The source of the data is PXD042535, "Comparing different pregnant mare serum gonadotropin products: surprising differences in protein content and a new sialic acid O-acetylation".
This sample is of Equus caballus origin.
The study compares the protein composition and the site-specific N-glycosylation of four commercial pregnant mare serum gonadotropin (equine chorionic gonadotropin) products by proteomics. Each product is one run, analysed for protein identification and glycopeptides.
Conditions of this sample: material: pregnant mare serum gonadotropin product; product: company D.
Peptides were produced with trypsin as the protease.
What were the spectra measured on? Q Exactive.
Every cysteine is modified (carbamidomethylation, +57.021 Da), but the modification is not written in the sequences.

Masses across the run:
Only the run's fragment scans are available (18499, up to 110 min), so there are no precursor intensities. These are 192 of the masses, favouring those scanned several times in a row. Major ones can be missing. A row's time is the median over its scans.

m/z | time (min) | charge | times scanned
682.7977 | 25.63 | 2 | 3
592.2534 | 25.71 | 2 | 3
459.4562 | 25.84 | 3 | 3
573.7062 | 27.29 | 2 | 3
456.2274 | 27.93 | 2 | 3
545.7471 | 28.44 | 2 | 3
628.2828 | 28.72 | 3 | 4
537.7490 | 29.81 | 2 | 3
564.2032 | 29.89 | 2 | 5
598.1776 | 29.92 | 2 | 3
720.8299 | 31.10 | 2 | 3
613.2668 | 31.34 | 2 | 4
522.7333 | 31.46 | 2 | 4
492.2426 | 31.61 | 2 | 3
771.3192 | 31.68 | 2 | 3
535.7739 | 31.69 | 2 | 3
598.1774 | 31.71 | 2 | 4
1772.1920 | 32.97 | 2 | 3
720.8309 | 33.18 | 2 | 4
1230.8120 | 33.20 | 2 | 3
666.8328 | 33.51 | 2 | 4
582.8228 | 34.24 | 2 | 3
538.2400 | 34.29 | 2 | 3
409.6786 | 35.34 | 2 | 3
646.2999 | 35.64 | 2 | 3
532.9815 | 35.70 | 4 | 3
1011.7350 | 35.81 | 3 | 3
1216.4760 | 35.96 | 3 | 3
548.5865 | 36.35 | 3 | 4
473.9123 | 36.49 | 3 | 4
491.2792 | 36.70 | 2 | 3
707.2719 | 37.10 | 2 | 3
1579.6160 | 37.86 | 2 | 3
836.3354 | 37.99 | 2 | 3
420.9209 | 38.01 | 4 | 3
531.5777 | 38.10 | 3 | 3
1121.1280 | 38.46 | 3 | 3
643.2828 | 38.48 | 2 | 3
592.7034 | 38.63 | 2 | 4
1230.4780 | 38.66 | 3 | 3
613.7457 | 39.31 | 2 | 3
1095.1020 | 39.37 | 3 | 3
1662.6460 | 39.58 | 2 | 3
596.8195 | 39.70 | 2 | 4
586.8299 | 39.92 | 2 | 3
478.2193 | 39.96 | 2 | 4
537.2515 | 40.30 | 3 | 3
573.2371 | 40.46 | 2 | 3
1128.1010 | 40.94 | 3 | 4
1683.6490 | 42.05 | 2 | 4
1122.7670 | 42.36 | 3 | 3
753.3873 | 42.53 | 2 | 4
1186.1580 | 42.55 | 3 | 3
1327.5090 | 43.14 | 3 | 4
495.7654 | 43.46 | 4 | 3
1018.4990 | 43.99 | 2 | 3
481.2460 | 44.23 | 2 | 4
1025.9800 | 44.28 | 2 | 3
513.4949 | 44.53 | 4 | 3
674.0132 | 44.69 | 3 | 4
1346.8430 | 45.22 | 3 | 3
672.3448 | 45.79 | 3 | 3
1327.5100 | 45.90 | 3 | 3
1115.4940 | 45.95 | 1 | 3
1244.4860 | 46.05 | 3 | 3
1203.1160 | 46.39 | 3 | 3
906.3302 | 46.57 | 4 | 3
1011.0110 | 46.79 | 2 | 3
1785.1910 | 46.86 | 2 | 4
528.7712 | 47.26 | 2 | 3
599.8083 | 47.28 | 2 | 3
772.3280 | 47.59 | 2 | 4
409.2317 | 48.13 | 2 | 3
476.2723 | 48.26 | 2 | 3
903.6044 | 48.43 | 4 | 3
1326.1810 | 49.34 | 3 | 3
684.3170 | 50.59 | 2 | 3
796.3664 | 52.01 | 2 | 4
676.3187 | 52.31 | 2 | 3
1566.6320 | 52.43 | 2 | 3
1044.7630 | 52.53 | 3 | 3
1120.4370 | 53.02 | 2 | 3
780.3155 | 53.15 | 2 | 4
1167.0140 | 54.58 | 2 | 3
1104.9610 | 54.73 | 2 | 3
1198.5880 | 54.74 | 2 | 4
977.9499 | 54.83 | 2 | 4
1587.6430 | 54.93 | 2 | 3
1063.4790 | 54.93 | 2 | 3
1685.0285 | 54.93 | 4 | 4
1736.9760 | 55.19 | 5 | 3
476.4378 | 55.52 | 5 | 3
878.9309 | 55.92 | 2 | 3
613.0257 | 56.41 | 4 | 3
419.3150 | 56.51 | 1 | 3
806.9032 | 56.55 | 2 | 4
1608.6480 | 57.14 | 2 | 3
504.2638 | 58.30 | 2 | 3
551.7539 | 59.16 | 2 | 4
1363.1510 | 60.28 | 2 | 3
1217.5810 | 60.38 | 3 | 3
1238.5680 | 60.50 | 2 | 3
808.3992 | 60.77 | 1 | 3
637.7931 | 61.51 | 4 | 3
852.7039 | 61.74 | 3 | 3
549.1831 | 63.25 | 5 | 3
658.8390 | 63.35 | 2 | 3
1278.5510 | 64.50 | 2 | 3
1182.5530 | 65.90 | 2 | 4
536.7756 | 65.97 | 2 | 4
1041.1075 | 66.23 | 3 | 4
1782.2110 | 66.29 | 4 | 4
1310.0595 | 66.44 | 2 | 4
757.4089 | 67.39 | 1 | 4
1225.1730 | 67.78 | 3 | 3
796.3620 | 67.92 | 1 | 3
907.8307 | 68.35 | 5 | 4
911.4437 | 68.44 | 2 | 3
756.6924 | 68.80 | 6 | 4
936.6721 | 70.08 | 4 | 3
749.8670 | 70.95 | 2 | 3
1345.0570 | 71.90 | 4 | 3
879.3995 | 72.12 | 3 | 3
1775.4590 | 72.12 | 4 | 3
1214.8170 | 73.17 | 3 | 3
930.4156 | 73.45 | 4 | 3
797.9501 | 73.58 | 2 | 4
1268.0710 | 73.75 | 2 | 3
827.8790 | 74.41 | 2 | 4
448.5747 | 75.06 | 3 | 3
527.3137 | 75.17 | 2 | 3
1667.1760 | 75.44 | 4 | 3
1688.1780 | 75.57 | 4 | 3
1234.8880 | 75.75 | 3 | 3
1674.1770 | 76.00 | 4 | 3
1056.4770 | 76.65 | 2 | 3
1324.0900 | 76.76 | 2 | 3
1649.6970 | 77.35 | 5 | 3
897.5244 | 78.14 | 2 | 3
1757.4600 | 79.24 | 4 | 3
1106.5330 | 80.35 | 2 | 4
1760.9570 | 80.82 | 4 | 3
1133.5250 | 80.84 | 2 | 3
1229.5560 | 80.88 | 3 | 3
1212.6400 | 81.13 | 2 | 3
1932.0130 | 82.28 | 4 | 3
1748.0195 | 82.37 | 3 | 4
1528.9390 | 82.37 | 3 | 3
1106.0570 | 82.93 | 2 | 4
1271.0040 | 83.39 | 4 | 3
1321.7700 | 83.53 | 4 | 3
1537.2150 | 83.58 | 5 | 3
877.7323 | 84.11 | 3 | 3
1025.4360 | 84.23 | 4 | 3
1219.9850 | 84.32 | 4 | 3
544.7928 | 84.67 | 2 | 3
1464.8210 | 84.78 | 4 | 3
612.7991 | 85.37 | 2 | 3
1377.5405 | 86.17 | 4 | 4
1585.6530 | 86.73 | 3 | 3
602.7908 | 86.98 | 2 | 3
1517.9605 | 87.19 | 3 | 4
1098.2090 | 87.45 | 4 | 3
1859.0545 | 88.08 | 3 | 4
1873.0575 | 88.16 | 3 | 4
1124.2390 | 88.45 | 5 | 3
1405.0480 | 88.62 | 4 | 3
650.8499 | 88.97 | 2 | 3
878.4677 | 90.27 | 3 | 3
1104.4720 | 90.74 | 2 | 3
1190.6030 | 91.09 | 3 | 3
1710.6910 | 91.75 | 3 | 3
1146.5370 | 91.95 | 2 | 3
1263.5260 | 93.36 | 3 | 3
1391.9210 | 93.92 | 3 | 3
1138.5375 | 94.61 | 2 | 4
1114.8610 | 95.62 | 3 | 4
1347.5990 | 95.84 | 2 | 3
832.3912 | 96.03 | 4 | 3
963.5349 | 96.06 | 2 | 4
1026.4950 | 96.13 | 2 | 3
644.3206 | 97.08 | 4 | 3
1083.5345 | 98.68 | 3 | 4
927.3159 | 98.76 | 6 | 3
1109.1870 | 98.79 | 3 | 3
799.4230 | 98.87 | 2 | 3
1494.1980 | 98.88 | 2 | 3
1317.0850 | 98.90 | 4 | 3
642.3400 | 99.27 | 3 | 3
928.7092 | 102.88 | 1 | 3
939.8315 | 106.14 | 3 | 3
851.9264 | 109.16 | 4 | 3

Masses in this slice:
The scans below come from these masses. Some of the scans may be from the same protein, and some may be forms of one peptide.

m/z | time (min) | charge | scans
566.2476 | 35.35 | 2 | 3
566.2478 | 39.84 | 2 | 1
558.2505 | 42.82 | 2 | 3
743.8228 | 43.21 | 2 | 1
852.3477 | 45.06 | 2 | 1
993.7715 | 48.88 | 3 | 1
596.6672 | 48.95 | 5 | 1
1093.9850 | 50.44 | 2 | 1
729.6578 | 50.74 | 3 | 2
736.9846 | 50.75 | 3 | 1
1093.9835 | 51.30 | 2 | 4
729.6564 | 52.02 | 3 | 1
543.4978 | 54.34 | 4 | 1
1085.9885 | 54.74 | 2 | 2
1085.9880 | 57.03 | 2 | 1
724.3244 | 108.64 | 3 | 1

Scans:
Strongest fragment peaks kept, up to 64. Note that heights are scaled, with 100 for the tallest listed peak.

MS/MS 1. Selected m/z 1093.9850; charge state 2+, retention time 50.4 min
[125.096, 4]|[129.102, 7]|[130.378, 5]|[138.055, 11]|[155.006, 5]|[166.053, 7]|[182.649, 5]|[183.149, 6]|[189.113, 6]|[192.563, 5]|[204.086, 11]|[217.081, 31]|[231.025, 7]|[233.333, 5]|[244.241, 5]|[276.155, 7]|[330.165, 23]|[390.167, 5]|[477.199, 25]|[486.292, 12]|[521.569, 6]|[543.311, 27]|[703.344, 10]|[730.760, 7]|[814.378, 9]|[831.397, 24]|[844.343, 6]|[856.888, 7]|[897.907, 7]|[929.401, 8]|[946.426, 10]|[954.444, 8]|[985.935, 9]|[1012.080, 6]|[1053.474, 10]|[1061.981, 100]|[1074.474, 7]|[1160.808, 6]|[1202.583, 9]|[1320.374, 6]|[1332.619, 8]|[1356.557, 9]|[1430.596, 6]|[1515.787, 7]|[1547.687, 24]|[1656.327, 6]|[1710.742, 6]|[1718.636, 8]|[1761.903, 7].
Peaks accounted for: y1-18 (129.102), b2 (217.081), y2 (276.155), b3 (330.165), internal-EIM(ox) (390.167), b4 (477.199), y4 (486.292), y5 (543.311), y6 (703.344), y7-17 (814.378), y7 (831.397), y15^2 (929.401), y8 (946.426), y16^2 (985.935), p-64^2 (1061.981), y9 (1074.474), y10 (1202.583), b11 (1356.557), y13 (1547.687), y14 (1710.742)
ID: SEIM(ox)YTDEKQDQCGPLEK
Conf.: 99%
Alternative assignments: none close

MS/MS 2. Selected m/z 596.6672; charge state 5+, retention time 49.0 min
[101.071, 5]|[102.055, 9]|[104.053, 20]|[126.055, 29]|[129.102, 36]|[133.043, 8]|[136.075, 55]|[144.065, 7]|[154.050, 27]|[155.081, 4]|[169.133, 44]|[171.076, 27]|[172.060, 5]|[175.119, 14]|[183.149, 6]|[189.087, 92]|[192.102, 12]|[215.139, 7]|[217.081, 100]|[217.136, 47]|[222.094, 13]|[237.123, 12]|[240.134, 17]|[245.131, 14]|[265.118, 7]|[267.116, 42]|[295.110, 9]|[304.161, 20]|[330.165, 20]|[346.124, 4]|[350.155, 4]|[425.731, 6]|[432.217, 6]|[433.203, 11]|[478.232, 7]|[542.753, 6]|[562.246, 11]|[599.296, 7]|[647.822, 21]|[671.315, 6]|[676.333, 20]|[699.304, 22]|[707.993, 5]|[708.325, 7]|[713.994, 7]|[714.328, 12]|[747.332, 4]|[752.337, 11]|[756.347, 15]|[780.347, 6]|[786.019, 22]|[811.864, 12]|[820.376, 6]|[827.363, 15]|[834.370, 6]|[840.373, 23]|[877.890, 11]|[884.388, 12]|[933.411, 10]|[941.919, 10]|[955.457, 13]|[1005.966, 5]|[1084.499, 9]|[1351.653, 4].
Peaks accounted for: Imm-Q (101.071), Imm-E (102.055), Imm-M (104.053), Imm-C(cam) (133.043), Imm-Y (136.075), internal-GP (155.081), y1 (175.119), a2 (189.087), b2 (217.081), internal-IM-28 (217.136), internal-YT-28 (237.123), internal-IM (245.131), internal-YT (265.118), internal-MY-28 (267.116), internal-MY (295.110), y2 (304.161), b3 (330.165), internal-TDE (346.124), y5^2 (350.155), y10^3 (432.217), y3 (433.203), y7^2 (478.232), y8^2 (542.753), y4 (562.246), y9^2 (599.296), y10^2 (647.822), y11^2 (676.333), y5 (699.304), y17^3 (713.994), y17^3 isotope (714.328), y18^3 (752.337), y12^2 (756.347), y19^3 (786.019), y13-17^2 (811.864), y13^2 (820.376), y6 (827.363), y20^3 (840.373), y14^2 (877.890), y15-17^2 (933.411), y15^2 (941.919), y7 (955.457), y16^2 (1005.966), y8 (1084.499), y11 (1351.653)
ID: SEIMYTDEKQDQCGPLEKQHEEER
Conf.: 99%
Alternative assignments: none close

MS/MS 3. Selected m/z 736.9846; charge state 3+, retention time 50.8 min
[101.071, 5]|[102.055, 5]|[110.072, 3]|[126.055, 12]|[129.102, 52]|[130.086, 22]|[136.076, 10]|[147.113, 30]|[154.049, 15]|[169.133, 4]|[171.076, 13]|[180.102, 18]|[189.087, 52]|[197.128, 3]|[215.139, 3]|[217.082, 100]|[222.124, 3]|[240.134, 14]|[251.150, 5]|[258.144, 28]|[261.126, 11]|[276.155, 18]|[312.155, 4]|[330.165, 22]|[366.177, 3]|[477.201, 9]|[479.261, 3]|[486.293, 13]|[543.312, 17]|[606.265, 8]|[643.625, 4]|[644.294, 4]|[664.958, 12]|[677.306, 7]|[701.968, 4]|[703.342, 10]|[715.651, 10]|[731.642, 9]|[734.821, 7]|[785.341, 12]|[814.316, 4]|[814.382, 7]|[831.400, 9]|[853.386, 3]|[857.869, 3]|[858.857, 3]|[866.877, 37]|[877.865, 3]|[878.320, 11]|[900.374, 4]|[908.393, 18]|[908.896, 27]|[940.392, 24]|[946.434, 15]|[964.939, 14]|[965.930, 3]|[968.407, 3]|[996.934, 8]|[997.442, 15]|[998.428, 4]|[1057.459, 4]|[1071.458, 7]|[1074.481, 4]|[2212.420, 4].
Against scan 1, the neutral mass is about 21.98 Da heavier. The peaks in common include that scan's b4, y2, y4, y5, y6, y7, y8 and y9. Shifted by that mass, divided by the ion's charge: scan 1's y15^2 to 940.392, y16^2 to 996.934.
Peaks accounted for: Imm-Q (101.071), Imm-E (102.055), y1-18 (129.102), y1-17 (130.086), Imm-Y (136.076), y1 (147.113), a2 (189.087), b2 (217.082), y2-18 (258.144), internal-IM(ox) (261.126), y2 (276.155), b3-18 (312.155), b3 (330.165), b4 (477.201), y4 (486.293), y5 (543.312), y16^3 (664.958), y11^2 (677.306), y6 (703.342), p-64^3 (715.651), y12^2 (734.821), y13^2 (785.341), y7-17 (814.382), y7 (831.400), y14-18^2 (857.869), y14^2 (866.877), y15-64^2 (908.393), y15-64^2 isotope (908.896), y15^2 (940.392), y8 (946.434), y16-64^2 (964.939), y16^2 (996.934), y16^2 isotope (997.442), y9-17 (1057.459), b9-64 (1071.458), y9 (1074.481)
ID: SEIM(ox)YTDEKQDQCGPLEK, carrying a sodium ion in place of a proton (+21.982 Da) at an undetermined site
Conf.: 90%
Alternative assignments: none close

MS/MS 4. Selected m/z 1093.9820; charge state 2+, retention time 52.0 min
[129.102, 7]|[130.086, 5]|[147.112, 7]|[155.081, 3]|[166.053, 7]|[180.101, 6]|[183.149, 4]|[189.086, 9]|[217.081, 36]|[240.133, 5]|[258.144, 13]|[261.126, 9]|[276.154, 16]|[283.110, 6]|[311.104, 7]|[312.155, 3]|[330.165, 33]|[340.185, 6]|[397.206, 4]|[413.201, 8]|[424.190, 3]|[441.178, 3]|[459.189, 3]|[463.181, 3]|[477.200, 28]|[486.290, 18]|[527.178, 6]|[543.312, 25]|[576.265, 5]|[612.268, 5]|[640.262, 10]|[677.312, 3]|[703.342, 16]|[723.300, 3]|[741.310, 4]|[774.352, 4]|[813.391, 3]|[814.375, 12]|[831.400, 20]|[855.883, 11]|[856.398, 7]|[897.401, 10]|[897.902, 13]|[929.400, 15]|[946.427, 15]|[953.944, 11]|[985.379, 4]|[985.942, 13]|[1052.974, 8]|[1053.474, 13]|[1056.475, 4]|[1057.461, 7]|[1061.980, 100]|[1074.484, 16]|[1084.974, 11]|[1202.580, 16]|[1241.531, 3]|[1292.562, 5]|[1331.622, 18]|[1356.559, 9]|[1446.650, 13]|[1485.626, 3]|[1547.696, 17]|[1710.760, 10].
The same precursor as scan 1, but 2 min later. The peaks in common include that scan's y7, y8, y9, y10, y13, y14, y15^2 and y16^2.
Peaks accounted for: y1-18 (129.102), y1-17 (130.086), y1 (147.112), internal-GP (155.081), a2 (189.086), b2 (217.081), y2-18 (258.144), internal-IM(ox) (261.126), y2 (276.154), internal-M(ox)Y-28 (283.110), internal-M(ox)Y (311.104), b3-18 (312.155), b3 (330.165), internal-PLE (340.185), internal-GPLE (397.206), b4-64 (413.201), internal-IM(ox)Y (424.190), b4-18 (459.189), b4 (477.200), y4 (486.290), internal-M(ox)YTD (527.178), y5 (543.312), b5-64 (576.265), b10-18^2 (612.268), b5 (640.262), b6-64 (677.312), y6 (703.342), b6-18 (723.300), b6 (741.310), y13^2 (774.352), y7-18 (813.391), y7-17 (814.375), y7 (831.400), y14^2 (855.883), y15-64^2 (897.401), y15-64^2 isotope (897.902), y15^2 (929.400), y8 (946.427), y16-64^2 (953.944), b8 (985.379), y16^2 (985.942), y9-18 (1056.475), y9-17 (1057.461), p-64^2 (1061.980), y9 (1074.484), p-18^2 (1084.974), y10 (1202.580), b10 (1241.531), b11-64 (1292.562), y11 (1331.622), b11 (1356.559), y12 (1446.650), y13 (1547.696), y14 (1710.760)
ID: SEIM(ox)YTDEKQDQCGPLEK
Conf.: 99%
Alternative assignments: none close

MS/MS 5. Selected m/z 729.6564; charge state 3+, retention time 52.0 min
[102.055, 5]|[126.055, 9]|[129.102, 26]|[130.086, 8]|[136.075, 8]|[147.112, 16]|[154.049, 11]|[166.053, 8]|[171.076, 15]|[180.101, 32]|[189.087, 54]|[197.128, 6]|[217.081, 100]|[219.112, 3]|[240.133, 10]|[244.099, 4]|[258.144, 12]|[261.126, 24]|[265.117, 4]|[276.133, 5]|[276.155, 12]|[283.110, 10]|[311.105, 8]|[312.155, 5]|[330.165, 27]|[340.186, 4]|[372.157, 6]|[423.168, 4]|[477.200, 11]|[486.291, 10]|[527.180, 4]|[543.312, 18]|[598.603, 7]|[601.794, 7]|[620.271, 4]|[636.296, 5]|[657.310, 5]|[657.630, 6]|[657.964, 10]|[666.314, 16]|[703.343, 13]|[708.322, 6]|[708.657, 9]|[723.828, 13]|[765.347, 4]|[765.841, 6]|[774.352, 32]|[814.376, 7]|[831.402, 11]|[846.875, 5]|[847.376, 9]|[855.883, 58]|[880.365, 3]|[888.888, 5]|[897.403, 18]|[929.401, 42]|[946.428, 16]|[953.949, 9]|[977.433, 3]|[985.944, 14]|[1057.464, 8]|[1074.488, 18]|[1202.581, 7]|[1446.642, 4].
Same neutral mass as scan 4, at another charge and at about the same time. The peaks in common include scan 4's y8, y9, y10, y12, y13^2, y14^2, y15^2 and y16^2.
Peaks accounted for: Imm-E (102.055), y1-18 (129.102), y1-17 (130.086), Imm-Y (136.075), y1 (147.112), a2 (189.087), b2 (217.081), y2-18 (258.144), internal-IM(ox) (261.126), internal-YT (265.117), y2 (276.155), internal-M(ox)Y-28 (283.110), internal-M(ox)Y (311.105), b3-18 (312.155), b3 (330.165), internal-PLE (340.186), b4 (477.200), y4 (486.291), internal-M(ox)YTD (527.180), y5 (543.312), y10^2 (601.794), y11-18^2 (657.310), y16^3 (657.630), y16^3 isotope (657.964), y11^2 (666.314), y6 (703.343), p-64^3 (708.322), p-64^3 isotope (708.657), y12^2 (723.828), y13-18^2 (765.347), y13-17^2 (765.841), y13^2 (774.352), y7-17 (814.376), y7 (831.402), y14-18^2 (846.875), y14-17^2 (847.376), y14^2 (855.883), y15-64^2 (897.403), y15^2 (929.401), y8 (946.428), y16-64^2 (953.949), y16-17^2 (977.433), y16^2 (985.944), y9-17 (1057.464), y9 (1074.488), y10 (1202.581), y12 (1446.642)
ID: SEIM(ox)YTDEKQDQCGPLEK
Conf.: 99%
Alternative assignments: none close

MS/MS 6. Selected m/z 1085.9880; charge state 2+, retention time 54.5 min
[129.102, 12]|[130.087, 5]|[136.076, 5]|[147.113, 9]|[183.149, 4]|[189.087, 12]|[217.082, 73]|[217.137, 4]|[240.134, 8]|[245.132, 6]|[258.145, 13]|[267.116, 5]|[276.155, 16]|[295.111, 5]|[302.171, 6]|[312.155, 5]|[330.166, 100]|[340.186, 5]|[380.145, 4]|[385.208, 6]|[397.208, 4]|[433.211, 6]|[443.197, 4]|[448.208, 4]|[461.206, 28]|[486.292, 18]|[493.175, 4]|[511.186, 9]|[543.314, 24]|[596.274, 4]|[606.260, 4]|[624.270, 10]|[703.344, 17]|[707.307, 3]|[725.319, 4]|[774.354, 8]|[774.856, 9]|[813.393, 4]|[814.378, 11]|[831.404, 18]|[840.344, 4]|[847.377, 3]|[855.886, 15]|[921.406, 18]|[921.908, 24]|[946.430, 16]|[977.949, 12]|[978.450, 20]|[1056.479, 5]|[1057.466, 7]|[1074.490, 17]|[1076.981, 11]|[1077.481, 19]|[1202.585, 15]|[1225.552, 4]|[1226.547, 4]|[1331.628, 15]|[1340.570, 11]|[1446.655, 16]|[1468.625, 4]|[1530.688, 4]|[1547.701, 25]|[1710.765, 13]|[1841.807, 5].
Against scan 5, this peptide measures about 15.99 Da lighter. Recurring here: scan 5's y6, y7, y8, y9, y10, y12, y13^2 and y14^2. Shifted by that mass, divided by the ion's charge: that scan's b4 to 461.206, y15^2 to 921.406, y16^2 to 977.949.
Peaks accounted for: y1-18 (129.102), y1-17 (130.087), Imm-Y (136.076), y1 (147.113), a2 (189.087), b2 (217.082), internal-IM-28 (217.137), internal-IM (245.132), y2-18 (258.145), internal-MY-28 (267.116), y2 (276.155), internal-MY (295.111), a3 (302.171), b3-18 (312.155), b3 (330.166), internal-PLE (340.186), internal-YTD (380.145), internal-GPLE (397.208), a4 (433.211), b4-18 (443.197), b4 (461.206), y4 (486.292), internal-MYTD (511.186), y5 (543.314), a5 (596.274), b5-18 (606.260), b5 (624.270), y6 (703.344), b6-18 (707.307), b6 (725.319), y13^2 (774.354), y13^2 isotope (774.856), y7-18 (813.393), y7-17 (814.378), y7 (831.404), b7 (840.344), y14-17^2 (847.377), y14^2 (855.886), y15^2 (921.406), y15^2 isotope (921.908), y8 (946.430), y16^2 (977.949), y16^2 isotope (978.450), y9-18 (1056.479), y9-17 (1057.466), y9 (1074.490), p-18^2 (1076.981), p-17^2 (1077.481), y10 (1202.585), b10 (1225.552), b10 isotope (1226.547), y11 (1331.628), b11 (1340.570), y12 (1446.655), b12 (1468.625), y13-17 (1530.688), y13 (1547.701), y14 (1710.765), y15 (1841.807)
ID: SEIMYTDEKQDQCGPLEK
Conf.: 99%
Alternative assignments: none close

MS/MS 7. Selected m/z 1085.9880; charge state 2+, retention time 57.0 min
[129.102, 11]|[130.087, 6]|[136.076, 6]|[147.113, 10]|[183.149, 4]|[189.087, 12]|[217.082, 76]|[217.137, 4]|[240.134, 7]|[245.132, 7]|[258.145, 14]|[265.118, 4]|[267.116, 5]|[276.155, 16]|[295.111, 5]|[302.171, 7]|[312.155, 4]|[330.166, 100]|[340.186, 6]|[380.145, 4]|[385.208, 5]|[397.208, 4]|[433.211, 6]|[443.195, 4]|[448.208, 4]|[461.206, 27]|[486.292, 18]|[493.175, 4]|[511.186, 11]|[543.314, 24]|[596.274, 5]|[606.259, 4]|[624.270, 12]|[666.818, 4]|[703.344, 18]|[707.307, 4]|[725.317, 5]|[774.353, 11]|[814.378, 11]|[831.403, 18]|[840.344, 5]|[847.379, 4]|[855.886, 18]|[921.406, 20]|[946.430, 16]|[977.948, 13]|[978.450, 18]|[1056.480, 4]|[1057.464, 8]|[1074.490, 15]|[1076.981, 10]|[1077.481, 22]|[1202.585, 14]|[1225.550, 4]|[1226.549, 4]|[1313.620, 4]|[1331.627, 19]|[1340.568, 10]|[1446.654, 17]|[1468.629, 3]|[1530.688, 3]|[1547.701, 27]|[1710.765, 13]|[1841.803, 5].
Same precursor as scan 6, but 3 min later. The peaks in common include scan 6's y12, y13, y13^2, y14, y14^2, y15, y15^2 and y16^2.
Peaks accounted for: y1-18 (129.102), y1-17 (130.087), Imm-Y (136.076), y1 (147.113), a2 (189.087), b2 (217.082), internal-IM-28 (217.137), internal-IM (245.132), y2-18 (258.145), internal-YT (265.118), internal-MY-28 (267.116), y2 (276.155), internal-MY (295.111), a3 (302.171), b3-18 (312.155), b3 (330.166), internal-PLE (340.186), internal-YTD (380.145), internal-GPLE (397.208), a4 (433.211), b4-18 (443.195), b4 (461.206), y4 (486.292), internal-MYTD (511.186), y5 (543.314), a5 (596.274), b5-18 (606.259), b5 (624.270), y6 (703.344), b6-18 (707.307), b6 (725.317), y13^2 (774.353), y7-17 (814.378), y7 (831.403), b7 (840.344), y14-17^2 (847.379), y14^2 (855.886), y15^2 (921.406), y8 (946.430), y16^2 (977.948), y16^2 isotope (978.450), y9-18 (1056.480), y9-17 (1057.464), y9 (1074.490), p-18^2 (1076.981), p-17^2 (1077.481), y10 (1202.585), b10 (1225.550), b10 isotope (1226.549), y11-18 (1313.620), y11 (1331.627), b11 (1340.568), y12 (1446.654), b12 (1468.629), y13-17 (1530.688), y13 (1547.701), y14 (1710.765), y15 (1841.803)
ID: SEIMYTDEKQDQCGPLEK
Conf.: 99%
Alternative assignments: none close

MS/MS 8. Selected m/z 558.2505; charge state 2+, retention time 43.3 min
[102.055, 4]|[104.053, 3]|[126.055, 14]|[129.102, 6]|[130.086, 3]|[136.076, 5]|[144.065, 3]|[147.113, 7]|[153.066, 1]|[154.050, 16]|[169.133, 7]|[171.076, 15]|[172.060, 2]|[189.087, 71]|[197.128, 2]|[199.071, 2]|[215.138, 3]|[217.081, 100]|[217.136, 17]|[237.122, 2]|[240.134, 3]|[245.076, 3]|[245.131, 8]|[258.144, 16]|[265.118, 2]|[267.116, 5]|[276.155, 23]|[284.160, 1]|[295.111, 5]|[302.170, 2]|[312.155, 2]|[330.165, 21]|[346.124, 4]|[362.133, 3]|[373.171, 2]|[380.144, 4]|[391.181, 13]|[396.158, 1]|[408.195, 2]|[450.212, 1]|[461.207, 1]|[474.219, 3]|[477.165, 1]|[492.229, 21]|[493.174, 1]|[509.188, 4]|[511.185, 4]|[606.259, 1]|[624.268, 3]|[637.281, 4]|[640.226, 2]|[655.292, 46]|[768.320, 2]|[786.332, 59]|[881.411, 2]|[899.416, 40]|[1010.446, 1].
Against scan 6, the neutral mass is about 1055.47 Da lighter. The peaks in common include scan 6's b2, b3, b4, b5, y1 and y2. Shifted by that mass, divided by the ion's charge: that scan's y12 to 391.181 (y3 here), y13 to 492.229 (y4 here), y14 to 655.292 (y5 here), y15 to 786.332 (y6 here), y16^2 to 450.212 (y7^2 here).
Peaks accounted for: Imm-E (102.055), Imm-M (104.053), y1-18 (129.102), y1-17 (130.086), Imm-Y (136.076), y1 (147.113), a2 (189.087), b2-18 (199.071), b2 (217.081), internal-IM-28 (217.136), internal-YT-28 (237.122), internal-DE (245.076), internal-IM (245.131), y2-18 (258.144), internal-YT (265.118), internal-MY-28 (267.116), y2 (276.155), internal-MY (295.111), a3 (302.170), b3-18 (312.155), b3 (330.165), internal-TDE (346.124), internal-YTD-18 (362.133), y3-18 (373.171), internal-YTD (380.144), y3 (391.181), internal-MYT (396.158), internal-IMY (408.195), y7^2 (450.212), b4 (461.207), y4-18 (474.219), y4 (492.229), internal-YTDE (509.188), internal-MYTD (511.185), b5-18 (606.259), b5 (624.268), y5-18 (637.281), y5 (655.292), y6-18 (768.320), y6 (786.332), y7-18 (881.411), y7 (899.416), y8-18 (1010.446)
ID: SEIMYTDEK
Conf.: 99%
Alternative assignments: none close

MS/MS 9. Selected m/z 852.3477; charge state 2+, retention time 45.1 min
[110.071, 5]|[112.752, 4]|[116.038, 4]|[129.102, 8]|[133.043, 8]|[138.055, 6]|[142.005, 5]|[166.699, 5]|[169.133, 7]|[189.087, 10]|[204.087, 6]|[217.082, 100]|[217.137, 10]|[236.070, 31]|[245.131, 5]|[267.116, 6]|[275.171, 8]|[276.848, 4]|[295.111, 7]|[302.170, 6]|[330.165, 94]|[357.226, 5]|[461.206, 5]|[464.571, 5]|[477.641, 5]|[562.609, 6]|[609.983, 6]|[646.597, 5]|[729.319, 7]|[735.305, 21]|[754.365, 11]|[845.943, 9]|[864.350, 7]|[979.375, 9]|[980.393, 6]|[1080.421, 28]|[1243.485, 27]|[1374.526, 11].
Compared with scan 6, the neutral mass is about 467.28 Da lighter. Recurring here: that scan's b2, b3 and b4. Shifted by that mass: that scan's y6 to 236.070 (y2 here), y10 to 735.305 (y6 here), y11 to 864.350 (y7 here), y12 to 979.375 (y8 here), y13 to 1080.421 (y9 here).
Peaks accounted for: Imm-C(cam) (133.043), a2 (189.087), b2 (217.082), internal-IM-28 (217.137), y2 (236.070), internal-IM (245.131), internal-MY-28 (267.116), internal-MY (295.111), a3 (302.170), b3 (330.165), b4 (461.206), y6 (735.305), y7 (864.350), y8 (979.375), y9 (1080.421), y10 (1243.485), y11 (1374.526)
ID: SEIMYTDEKQDQCG
Conf.: 99%
Alternative assignments: none close

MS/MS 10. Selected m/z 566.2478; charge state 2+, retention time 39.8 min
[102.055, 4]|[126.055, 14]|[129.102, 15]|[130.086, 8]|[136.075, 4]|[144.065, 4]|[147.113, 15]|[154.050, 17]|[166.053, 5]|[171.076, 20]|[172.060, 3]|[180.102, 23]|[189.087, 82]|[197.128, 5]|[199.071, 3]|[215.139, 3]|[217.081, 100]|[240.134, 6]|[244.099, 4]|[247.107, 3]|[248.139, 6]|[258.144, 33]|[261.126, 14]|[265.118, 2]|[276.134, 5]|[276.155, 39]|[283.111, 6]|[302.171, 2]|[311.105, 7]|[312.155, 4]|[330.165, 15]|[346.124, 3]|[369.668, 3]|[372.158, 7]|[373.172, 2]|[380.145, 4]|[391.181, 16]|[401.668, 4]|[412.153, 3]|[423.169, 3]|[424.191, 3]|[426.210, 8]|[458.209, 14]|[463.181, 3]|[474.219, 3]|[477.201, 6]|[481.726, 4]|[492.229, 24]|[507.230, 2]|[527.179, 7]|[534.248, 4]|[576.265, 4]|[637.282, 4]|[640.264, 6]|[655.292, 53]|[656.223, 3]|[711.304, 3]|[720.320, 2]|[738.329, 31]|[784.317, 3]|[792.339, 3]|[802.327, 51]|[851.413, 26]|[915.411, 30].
Relative to scan 8, this peptide measures about 15.99 Da heavier. The peaks in common include scan 8's b2, b3, y1, y2, y3, y4 and y5. Moved by the same mass, divided by the ion's charge: that scan's b4 to 477.201, b5 to 640.264, y6 to 802.327, y7 to 915.411, y7^2 to 458.209.
Peaks accounted for: Imm-E (102.055), y1-18 (129.102), y1-17 (130.086), Imm-Y (136.075), y1 (147.113), a2 (189.087), b2-18 (199.071), b2 (217.081), internal-YT-18 (247.107), y2-18 (258.144), internal-IM(ox) (261.126), internal-YT (265.118), y2 (276.155), internal-M(ox)Y-28 (283.111), a3 (302.171), internal-M(ox)Y (311.105), b3-18 (312.155), b3 (330.165), internal-TDE (346.124), y6-64^2 (369.668), y3-18 (373.172), internal-YTD (380.145), y3 (391.181), y6^2 (401.668), internal-M(ox)YT (412.153), internal-IM(ox)Y (424.191), y7-64^2 (426.210), y7^2 (458.209), y4-18 (474.219), b4 (477.201), y4 (492.229), internal-M(ox)YTD (527.179), p-64^2 (534.248), b5-64 (576.265), y5-18 (637.282), b5 (640.264), y5 (655.292), y6-64 (738.329), y6-18 (784.317), b7-64 (792.339), y6 (802.327), y7-64 (851.413), y7 (915.411)
ID: SEIM(ox)YTDEK
Conf.: 99%
Alternative assignments: none close

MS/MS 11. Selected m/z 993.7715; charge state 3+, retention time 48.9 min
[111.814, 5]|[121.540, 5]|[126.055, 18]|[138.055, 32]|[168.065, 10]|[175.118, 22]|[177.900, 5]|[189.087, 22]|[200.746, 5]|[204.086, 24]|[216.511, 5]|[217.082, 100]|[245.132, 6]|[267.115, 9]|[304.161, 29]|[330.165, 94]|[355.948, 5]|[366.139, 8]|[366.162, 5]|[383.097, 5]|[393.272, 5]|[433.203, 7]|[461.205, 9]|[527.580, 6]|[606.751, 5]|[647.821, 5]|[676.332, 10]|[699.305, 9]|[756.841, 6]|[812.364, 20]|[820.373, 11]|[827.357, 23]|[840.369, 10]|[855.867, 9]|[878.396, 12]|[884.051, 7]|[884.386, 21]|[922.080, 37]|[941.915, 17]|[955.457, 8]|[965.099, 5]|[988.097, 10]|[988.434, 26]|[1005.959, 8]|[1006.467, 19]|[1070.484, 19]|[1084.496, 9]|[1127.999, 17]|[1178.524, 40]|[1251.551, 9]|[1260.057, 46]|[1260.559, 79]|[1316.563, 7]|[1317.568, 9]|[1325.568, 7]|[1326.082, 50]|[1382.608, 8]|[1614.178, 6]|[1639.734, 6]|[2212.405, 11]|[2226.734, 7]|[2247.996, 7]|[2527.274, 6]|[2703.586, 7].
The same neutral mass as scan 2, at another charge and at about the same time. The peaks in common include that scan's y6, y7, y8, y10^2, y11^2, y13^2, y15^2 and y16^2.
Peaks accounted for: y1 (175.118), a2 (189.087), b2 (217.082), internal-IM (245.132), y2 (304.161), b3 (330.165), y3 (433.203), b4 (461.205), y10^2 (647.821), y11^2 (676.332), y5 (699.305), y13^2 (820.373), y6 (827.357), y21^3 (884.051), y21^3 isotope (884.386), y15^2 (941.915), y7 (955.457), p-17^3 (988.097), p-17^3 isotope (988.434), y16^2 (1005.959), y16^2 isotope (1006.467), y17^2 (1070.484), y8 (1084.496), y18^2 (1127.999), y19^2 (1178.524), y20-17^2 (1251.551), y20^2 (1260.057), y20^2 isotope (1260.559), y21-18^2 (1316.563), y21^2 (1325.568), y13 (1639.734)
ID: SEIMYTDEKQDQCGPLEKQHEEER
Conf.: 99%
Alternative assignments: none close

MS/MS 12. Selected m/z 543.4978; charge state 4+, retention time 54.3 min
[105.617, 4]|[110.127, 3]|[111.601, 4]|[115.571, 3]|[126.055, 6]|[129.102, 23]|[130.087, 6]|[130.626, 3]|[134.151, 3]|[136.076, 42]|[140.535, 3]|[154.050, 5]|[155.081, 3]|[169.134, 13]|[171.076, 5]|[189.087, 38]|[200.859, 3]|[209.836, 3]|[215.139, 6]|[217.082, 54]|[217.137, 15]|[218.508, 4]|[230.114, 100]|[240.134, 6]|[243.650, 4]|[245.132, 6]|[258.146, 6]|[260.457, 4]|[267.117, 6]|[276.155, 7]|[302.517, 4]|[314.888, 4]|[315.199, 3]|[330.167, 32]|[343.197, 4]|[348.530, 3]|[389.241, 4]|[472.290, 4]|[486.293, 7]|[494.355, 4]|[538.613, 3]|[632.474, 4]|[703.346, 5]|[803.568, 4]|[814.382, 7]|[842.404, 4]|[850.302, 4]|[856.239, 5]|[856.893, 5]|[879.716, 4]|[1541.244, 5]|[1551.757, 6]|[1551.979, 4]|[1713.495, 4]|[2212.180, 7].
The same neutral mass as scan 6, at another charge and at about the same time. Recurring here: that scan's b2, b3, y2, y4 and y6.
Peaks accounted for: y1-18 (129.102), y1-17 (130.087), Imm-Y (136.076), internal-GP (155.081), a2 (189.087), b2 (217.082), internal-IM-28 (217.137), y4^2 (243.650), internal-IM (245.132), y2-18 (258.146), y2 (276.155), b3 (330.167), y3 (389.241), y4 (486.293), y6 (703.346), y7-17 (814.382)
ID: SEIMYTDEKQDQCGPLEK
Conf.: 90%
Alternative assignments: none close

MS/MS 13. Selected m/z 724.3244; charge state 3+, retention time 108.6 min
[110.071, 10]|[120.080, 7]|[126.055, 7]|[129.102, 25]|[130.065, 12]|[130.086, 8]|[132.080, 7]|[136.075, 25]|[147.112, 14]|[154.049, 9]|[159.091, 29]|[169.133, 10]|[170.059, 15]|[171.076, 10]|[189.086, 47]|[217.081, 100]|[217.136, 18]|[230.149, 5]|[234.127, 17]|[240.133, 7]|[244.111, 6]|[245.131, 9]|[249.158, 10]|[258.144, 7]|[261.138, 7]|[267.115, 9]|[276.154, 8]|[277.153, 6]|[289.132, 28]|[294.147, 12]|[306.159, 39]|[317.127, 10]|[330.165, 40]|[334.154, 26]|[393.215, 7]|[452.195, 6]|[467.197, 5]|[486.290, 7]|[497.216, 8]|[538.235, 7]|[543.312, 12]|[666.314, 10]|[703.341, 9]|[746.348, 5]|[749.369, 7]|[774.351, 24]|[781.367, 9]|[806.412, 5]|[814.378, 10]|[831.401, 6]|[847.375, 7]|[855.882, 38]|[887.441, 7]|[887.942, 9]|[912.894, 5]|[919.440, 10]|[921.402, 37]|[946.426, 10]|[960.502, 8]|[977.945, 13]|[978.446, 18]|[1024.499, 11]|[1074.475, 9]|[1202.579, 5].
Same neutral mass as scan 6, in a different charge state, but 54 min later. Recurring here: that scan's y7, y8, y9, y10, y13^2, y14^2, y15^2 and y16^2.
Peaks accounted for: y1-18 (129.102), y1-17 (130.086), Imm-Y (136.075), y1 (147.112), a2 (189.086), b2 (217.081), internal-IM-28 (217.136), internal-IM (245.131), y2-18 (258.144), y2 (276.154), b3 (330.165), y4 (486.290), y5 (543.312), y11^2 (666.314), y6 (703.341), y13^2 (774.351), y7-17 (814.378), y7 (831.401), y14-17^2 (847.375), y14^2 (855.882), y15-17^2 (912.894), y15^2 (921.402), y8 (946.426), y16^2 (977.945), y16^2 isotope (978.446), y9 (1074.475), y10 (1202.579)
ID: SEIMYTDEKQDQCGPLEK
Conf.: 99%
Alternative assignments: none close

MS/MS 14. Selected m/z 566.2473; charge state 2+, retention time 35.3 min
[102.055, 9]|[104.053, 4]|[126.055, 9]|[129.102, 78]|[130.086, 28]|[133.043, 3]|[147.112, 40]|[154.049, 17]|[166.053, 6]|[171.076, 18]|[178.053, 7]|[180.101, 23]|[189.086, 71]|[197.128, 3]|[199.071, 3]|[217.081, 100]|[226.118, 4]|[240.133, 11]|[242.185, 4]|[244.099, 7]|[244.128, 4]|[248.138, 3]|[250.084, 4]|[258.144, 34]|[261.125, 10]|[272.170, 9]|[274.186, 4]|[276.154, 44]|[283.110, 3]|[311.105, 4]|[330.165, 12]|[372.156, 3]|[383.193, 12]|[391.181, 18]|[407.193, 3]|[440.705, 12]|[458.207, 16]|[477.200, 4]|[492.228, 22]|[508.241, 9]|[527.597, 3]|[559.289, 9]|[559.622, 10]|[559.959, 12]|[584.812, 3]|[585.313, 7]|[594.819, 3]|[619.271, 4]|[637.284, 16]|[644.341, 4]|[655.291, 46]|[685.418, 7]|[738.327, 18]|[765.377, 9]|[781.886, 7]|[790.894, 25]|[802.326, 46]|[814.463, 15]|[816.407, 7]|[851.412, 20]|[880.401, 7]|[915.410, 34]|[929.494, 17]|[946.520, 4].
Same precursor as scan 10, but 4 min earlier. Shared peaks include that scan's y1, y2, y3, y4, y5, y6, y7 and y7^2.
Peaks accounted for: Imm-E (102.055), Imm-M (104.053), y1-18 (129.102), y1-17 (130.086), y1 (147.112), a2 (189.086), b2-18 (199.071), b2 (217.081), y2-18 (258.144), internal-IM(ox) (261.125), y2 (276.154), internal-M(ox)Y-28 (283.110), internal-M(ox)Y (311.105), b3 (330.165), y3 (391.181), y7^2 (458.207), b4 (477.200), y4 (492.228), y5-18 (637.284), y5 (655.291), y6-64 (738.327), y6 (802.326), y7-64 (851.412), y7 (915.410)
ID: SEIM(ox)YTDEK
Conf.: 99%
Alternative assignments: none close

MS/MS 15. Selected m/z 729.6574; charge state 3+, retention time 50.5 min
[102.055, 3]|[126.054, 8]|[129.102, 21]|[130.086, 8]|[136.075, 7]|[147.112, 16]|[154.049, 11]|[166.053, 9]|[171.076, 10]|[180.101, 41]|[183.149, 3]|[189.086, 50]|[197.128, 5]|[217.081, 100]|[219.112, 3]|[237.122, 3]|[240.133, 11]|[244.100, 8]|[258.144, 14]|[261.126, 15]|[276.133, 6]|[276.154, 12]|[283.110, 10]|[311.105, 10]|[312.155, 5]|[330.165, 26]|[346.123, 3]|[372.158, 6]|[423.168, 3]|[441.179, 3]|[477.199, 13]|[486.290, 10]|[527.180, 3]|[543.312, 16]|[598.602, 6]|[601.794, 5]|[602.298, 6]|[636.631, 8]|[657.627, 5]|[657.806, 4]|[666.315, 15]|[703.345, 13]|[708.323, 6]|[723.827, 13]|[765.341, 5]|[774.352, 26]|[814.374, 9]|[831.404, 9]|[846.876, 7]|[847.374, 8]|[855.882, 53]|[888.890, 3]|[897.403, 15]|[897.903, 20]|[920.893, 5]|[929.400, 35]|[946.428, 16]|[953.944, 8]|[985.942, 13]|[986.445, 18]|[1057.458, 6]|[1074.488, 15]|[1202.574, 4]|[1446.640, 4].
Same neutral mass as scan 4, at another charge. Shared peaks include that scan's y8, y9, y10, y12, y13^2, y14^2, y15^2 and y16^2.
Peaks accounted for: Imm-E (102.055), y1-18 (129.102), y1-17 (130.086), Imm-Y (136.075), y1 (147.112), a2 (189.086), b2 (217.081), y2-18 (258.144), internal-IM(ox) (261.126), y2 (276.154), internal-M(ox)Y-28 (283.110), internal-M(ox)Y (311.105), b3-18 (312.155), b3 (330.165), internal-TDE (346.123), b4 (477.199), y4 (486.290), internal-M(ox)YTD (527.180), y5 (543.312), y10^2 (601.794), y10^2 isotope (602.298), y16^3 (657.627), y11-17^2 (657.806), y11^2 (666.315), y6 (703.345), p-64^3 (708.323), y12^2 (723.827), y13-18^2 (765.341), y13^2 (774.352), y7-17 (814.374), y7 (831.404), y14-18^2 (846.876), y14-17^2 (847.374), y14^2 (855.882), y15-64^2 (897.403), y15-64^2 isotope (897.903), y15-17^2 (920.893), y15^2 (929.400), y8 (946.428), y16-64^2 (953.944), y16^2 (985.942), y16^2 isotope (986.445), y9-17 (1057.458), y9 (1074.488), y10 (1202.574), y12 (1446.640)
ID: SEIM(ox)YTDEKQDQCGPLEK
Conf.: 99%
Alternative assignments: none close

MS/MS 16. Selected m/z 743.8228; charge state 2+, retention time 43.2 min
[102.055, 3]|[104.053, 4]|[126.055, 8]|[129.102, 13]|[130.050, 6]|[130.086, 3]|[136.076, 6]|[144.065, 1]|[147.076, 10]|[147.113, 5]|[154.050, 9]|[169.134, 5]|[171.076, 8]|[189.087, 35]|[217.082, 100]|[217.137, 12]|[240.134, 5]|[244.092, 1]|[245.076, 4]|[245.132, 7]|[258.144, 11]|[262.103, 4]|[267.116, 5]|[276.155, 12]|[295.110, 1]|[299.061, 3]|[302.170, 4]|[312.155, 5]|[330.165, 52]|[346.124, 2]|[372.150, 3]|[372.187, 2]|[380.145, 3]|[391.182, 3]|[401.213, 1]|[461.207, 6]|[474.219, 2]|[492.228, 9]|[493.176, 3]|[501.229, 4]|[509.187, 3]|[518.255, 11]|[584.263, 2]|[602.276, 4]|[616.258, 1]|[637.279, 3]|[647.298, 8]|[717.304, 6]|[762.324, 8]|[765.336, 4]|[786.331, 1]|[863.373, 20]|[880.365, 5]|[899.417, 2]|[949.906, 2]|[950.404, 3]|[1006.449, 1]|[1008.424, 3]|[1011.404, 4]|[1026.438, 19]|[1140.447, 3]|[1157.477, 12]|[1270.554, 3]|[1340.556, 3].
Relative to scan 9, the neutral mass is about 217.05 Da lighter. Shared peaks include scan 9's b2, b3 and b4. Moved by the same mass: scan 9's y6 to 518.255 (y4 here), y7 to 647.298 (y5 here), y8 to 762.324 (y6 here), y9 to 863.373 (y7 here), y10 to 1026.438 (y8 here).
Peaks accounted for: Imm-E (102.055), Imm-M (104.053), y1-17 (130.050), Imm-Y (136.076), y1 (147.076), a2 (189.087), b2 (217.082), internal-IM-28 (217.137), internal-EK-18 (240.134), y2-18 (244.092), y2-17 (245.076), internal-IM (245.132), internal-EK (258.144), y2 (262.103), internal-MY-28 (267.116), internal-MY (295.110), a3 (302.170), b3-18 (312.155), b3 (330.165), internal-TDE (346.124), y3-18 (372.150), internal-KQD (372.187), internal-YTD (380.145), b4 (461.207), internal-TDEK (474.219), y4-17 (501.229), internal-YTDE (509.187), y4 (518.255), y5 (647.298), y6 (762.324), y7 (863.373), y8-18 (1008.424), y8 (1026.438), y9-17 (1140.447), y9 (1157.477), y10 (1270.554), b11 (1340.556)
ID: SEIMYTDEKQDQ
Conf.: 99%
Alternative assignments: none close

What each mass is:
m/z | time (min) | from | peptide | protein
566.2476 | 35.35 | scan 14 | SEIM(ox)YTDEK | Lipocalin/cytosolic fatty-acid binding domain-containing protein (A0A9L0RPN5)
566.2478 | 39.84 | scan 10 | SEIM(ox)YTDEK | Lipocalin/cytosolic fatty-acid binding domain-containing protein (A0A9L0RPN5)
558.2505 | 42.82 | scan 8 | SEIMYTDEK | Lipocalin/cytosolic fatty-acid binding domain-containing protein (A0A9L0RPN5)
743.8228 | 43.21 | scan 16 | SEIMYTDEKQDQ | Lipocalin/cytosolic fatty-acid binding domain-containing protein (A0A9L0RPN5)
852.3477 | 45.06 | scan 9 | SEIMYTDEKQDQCG | Lipocalin/cytosolic fatty-acid binding domain-containing protein (A0A9L0RPN5)
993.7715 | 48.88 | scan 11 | SEIMYTDEKQDQCGPLEKQHEEER | Lipocalin/cytosolic fatty-acid binding domain-containing protein (A0A9L0RPN5)
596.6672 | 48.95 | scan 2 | SEIMYTDEKQDQCGPLEKQHEEER | Lipocalin/cytosolic fatty-acid binding domain-containing protein (A0A9L0RPN5)
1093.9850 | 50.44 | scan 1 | SEIM(ox)YTDEKQDQCGPLEK | Lipocalin/cytosolic fatty-acid binding domain-containing protein (A0A9L0RPN5)
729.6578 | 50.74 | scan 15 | SEIM(ox)YTDEKQDQCGPLEK | Lipocalin/cytosolic fatty-acid binding domain-containing protein (A0A9L0RPN5)
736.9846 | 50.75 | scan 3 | SEIM(ox)YTDEKQDQCGPLEK + a sodium ion in place of a proton (+21.982 Da) (site open) | Lipocalin/cytosolic fatty-acid binding domain-containing protein (A0A9L0RPN5)
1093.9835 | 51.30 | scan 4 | SEIM(ox)YTDEKQDQCGPLEK | Lipocalin/cytosolic fatty-acid binding domain-containing protein (A0A9L0RPN5)
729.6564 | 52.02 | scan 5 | SEIM(ox)YTDEKQDQCGPLEK | Lipocalin/cytosolic fatty-acid binding domain-containing protein (A0A9L0RPN5)
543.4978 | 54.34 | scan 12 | SEIMYTDEKQDQCGPLEK | Lipocalin/cytosolic fatty-acid binding domain-containing protein (A0A9L0RPN5)
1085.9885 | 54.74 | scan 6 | SEIMYTDEKQDQCGPLEK | Lipocalin/cytosolic fatty-acid binding domain-containing protein (A0A9L0RPN5)
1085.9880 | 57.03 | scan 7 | SEIMYTDEKQDQCGPLEK | Lipocalin/cytosolic fatty-acid binding domain-containing protein (A0A9L0RPN5)
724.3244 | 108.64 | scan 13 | SEIMYTDEKQDQCGPLEK | Lipocalin/cytosolic fatty-acid binding domain-containing protein (A0A9L0RPN5)

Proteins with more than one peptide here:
- Scans 1, 2, 3, 4, 5, 6, 7, 8, 9, 10, 11, 12, 13, 14, 15 and 16: 5 peptides of Lipocalin/cytosolic fatty-acid binding domain-containing protein (LOC100050100, A0A9L0RPN5). These scans cover residues 171-194 of its 201 residues.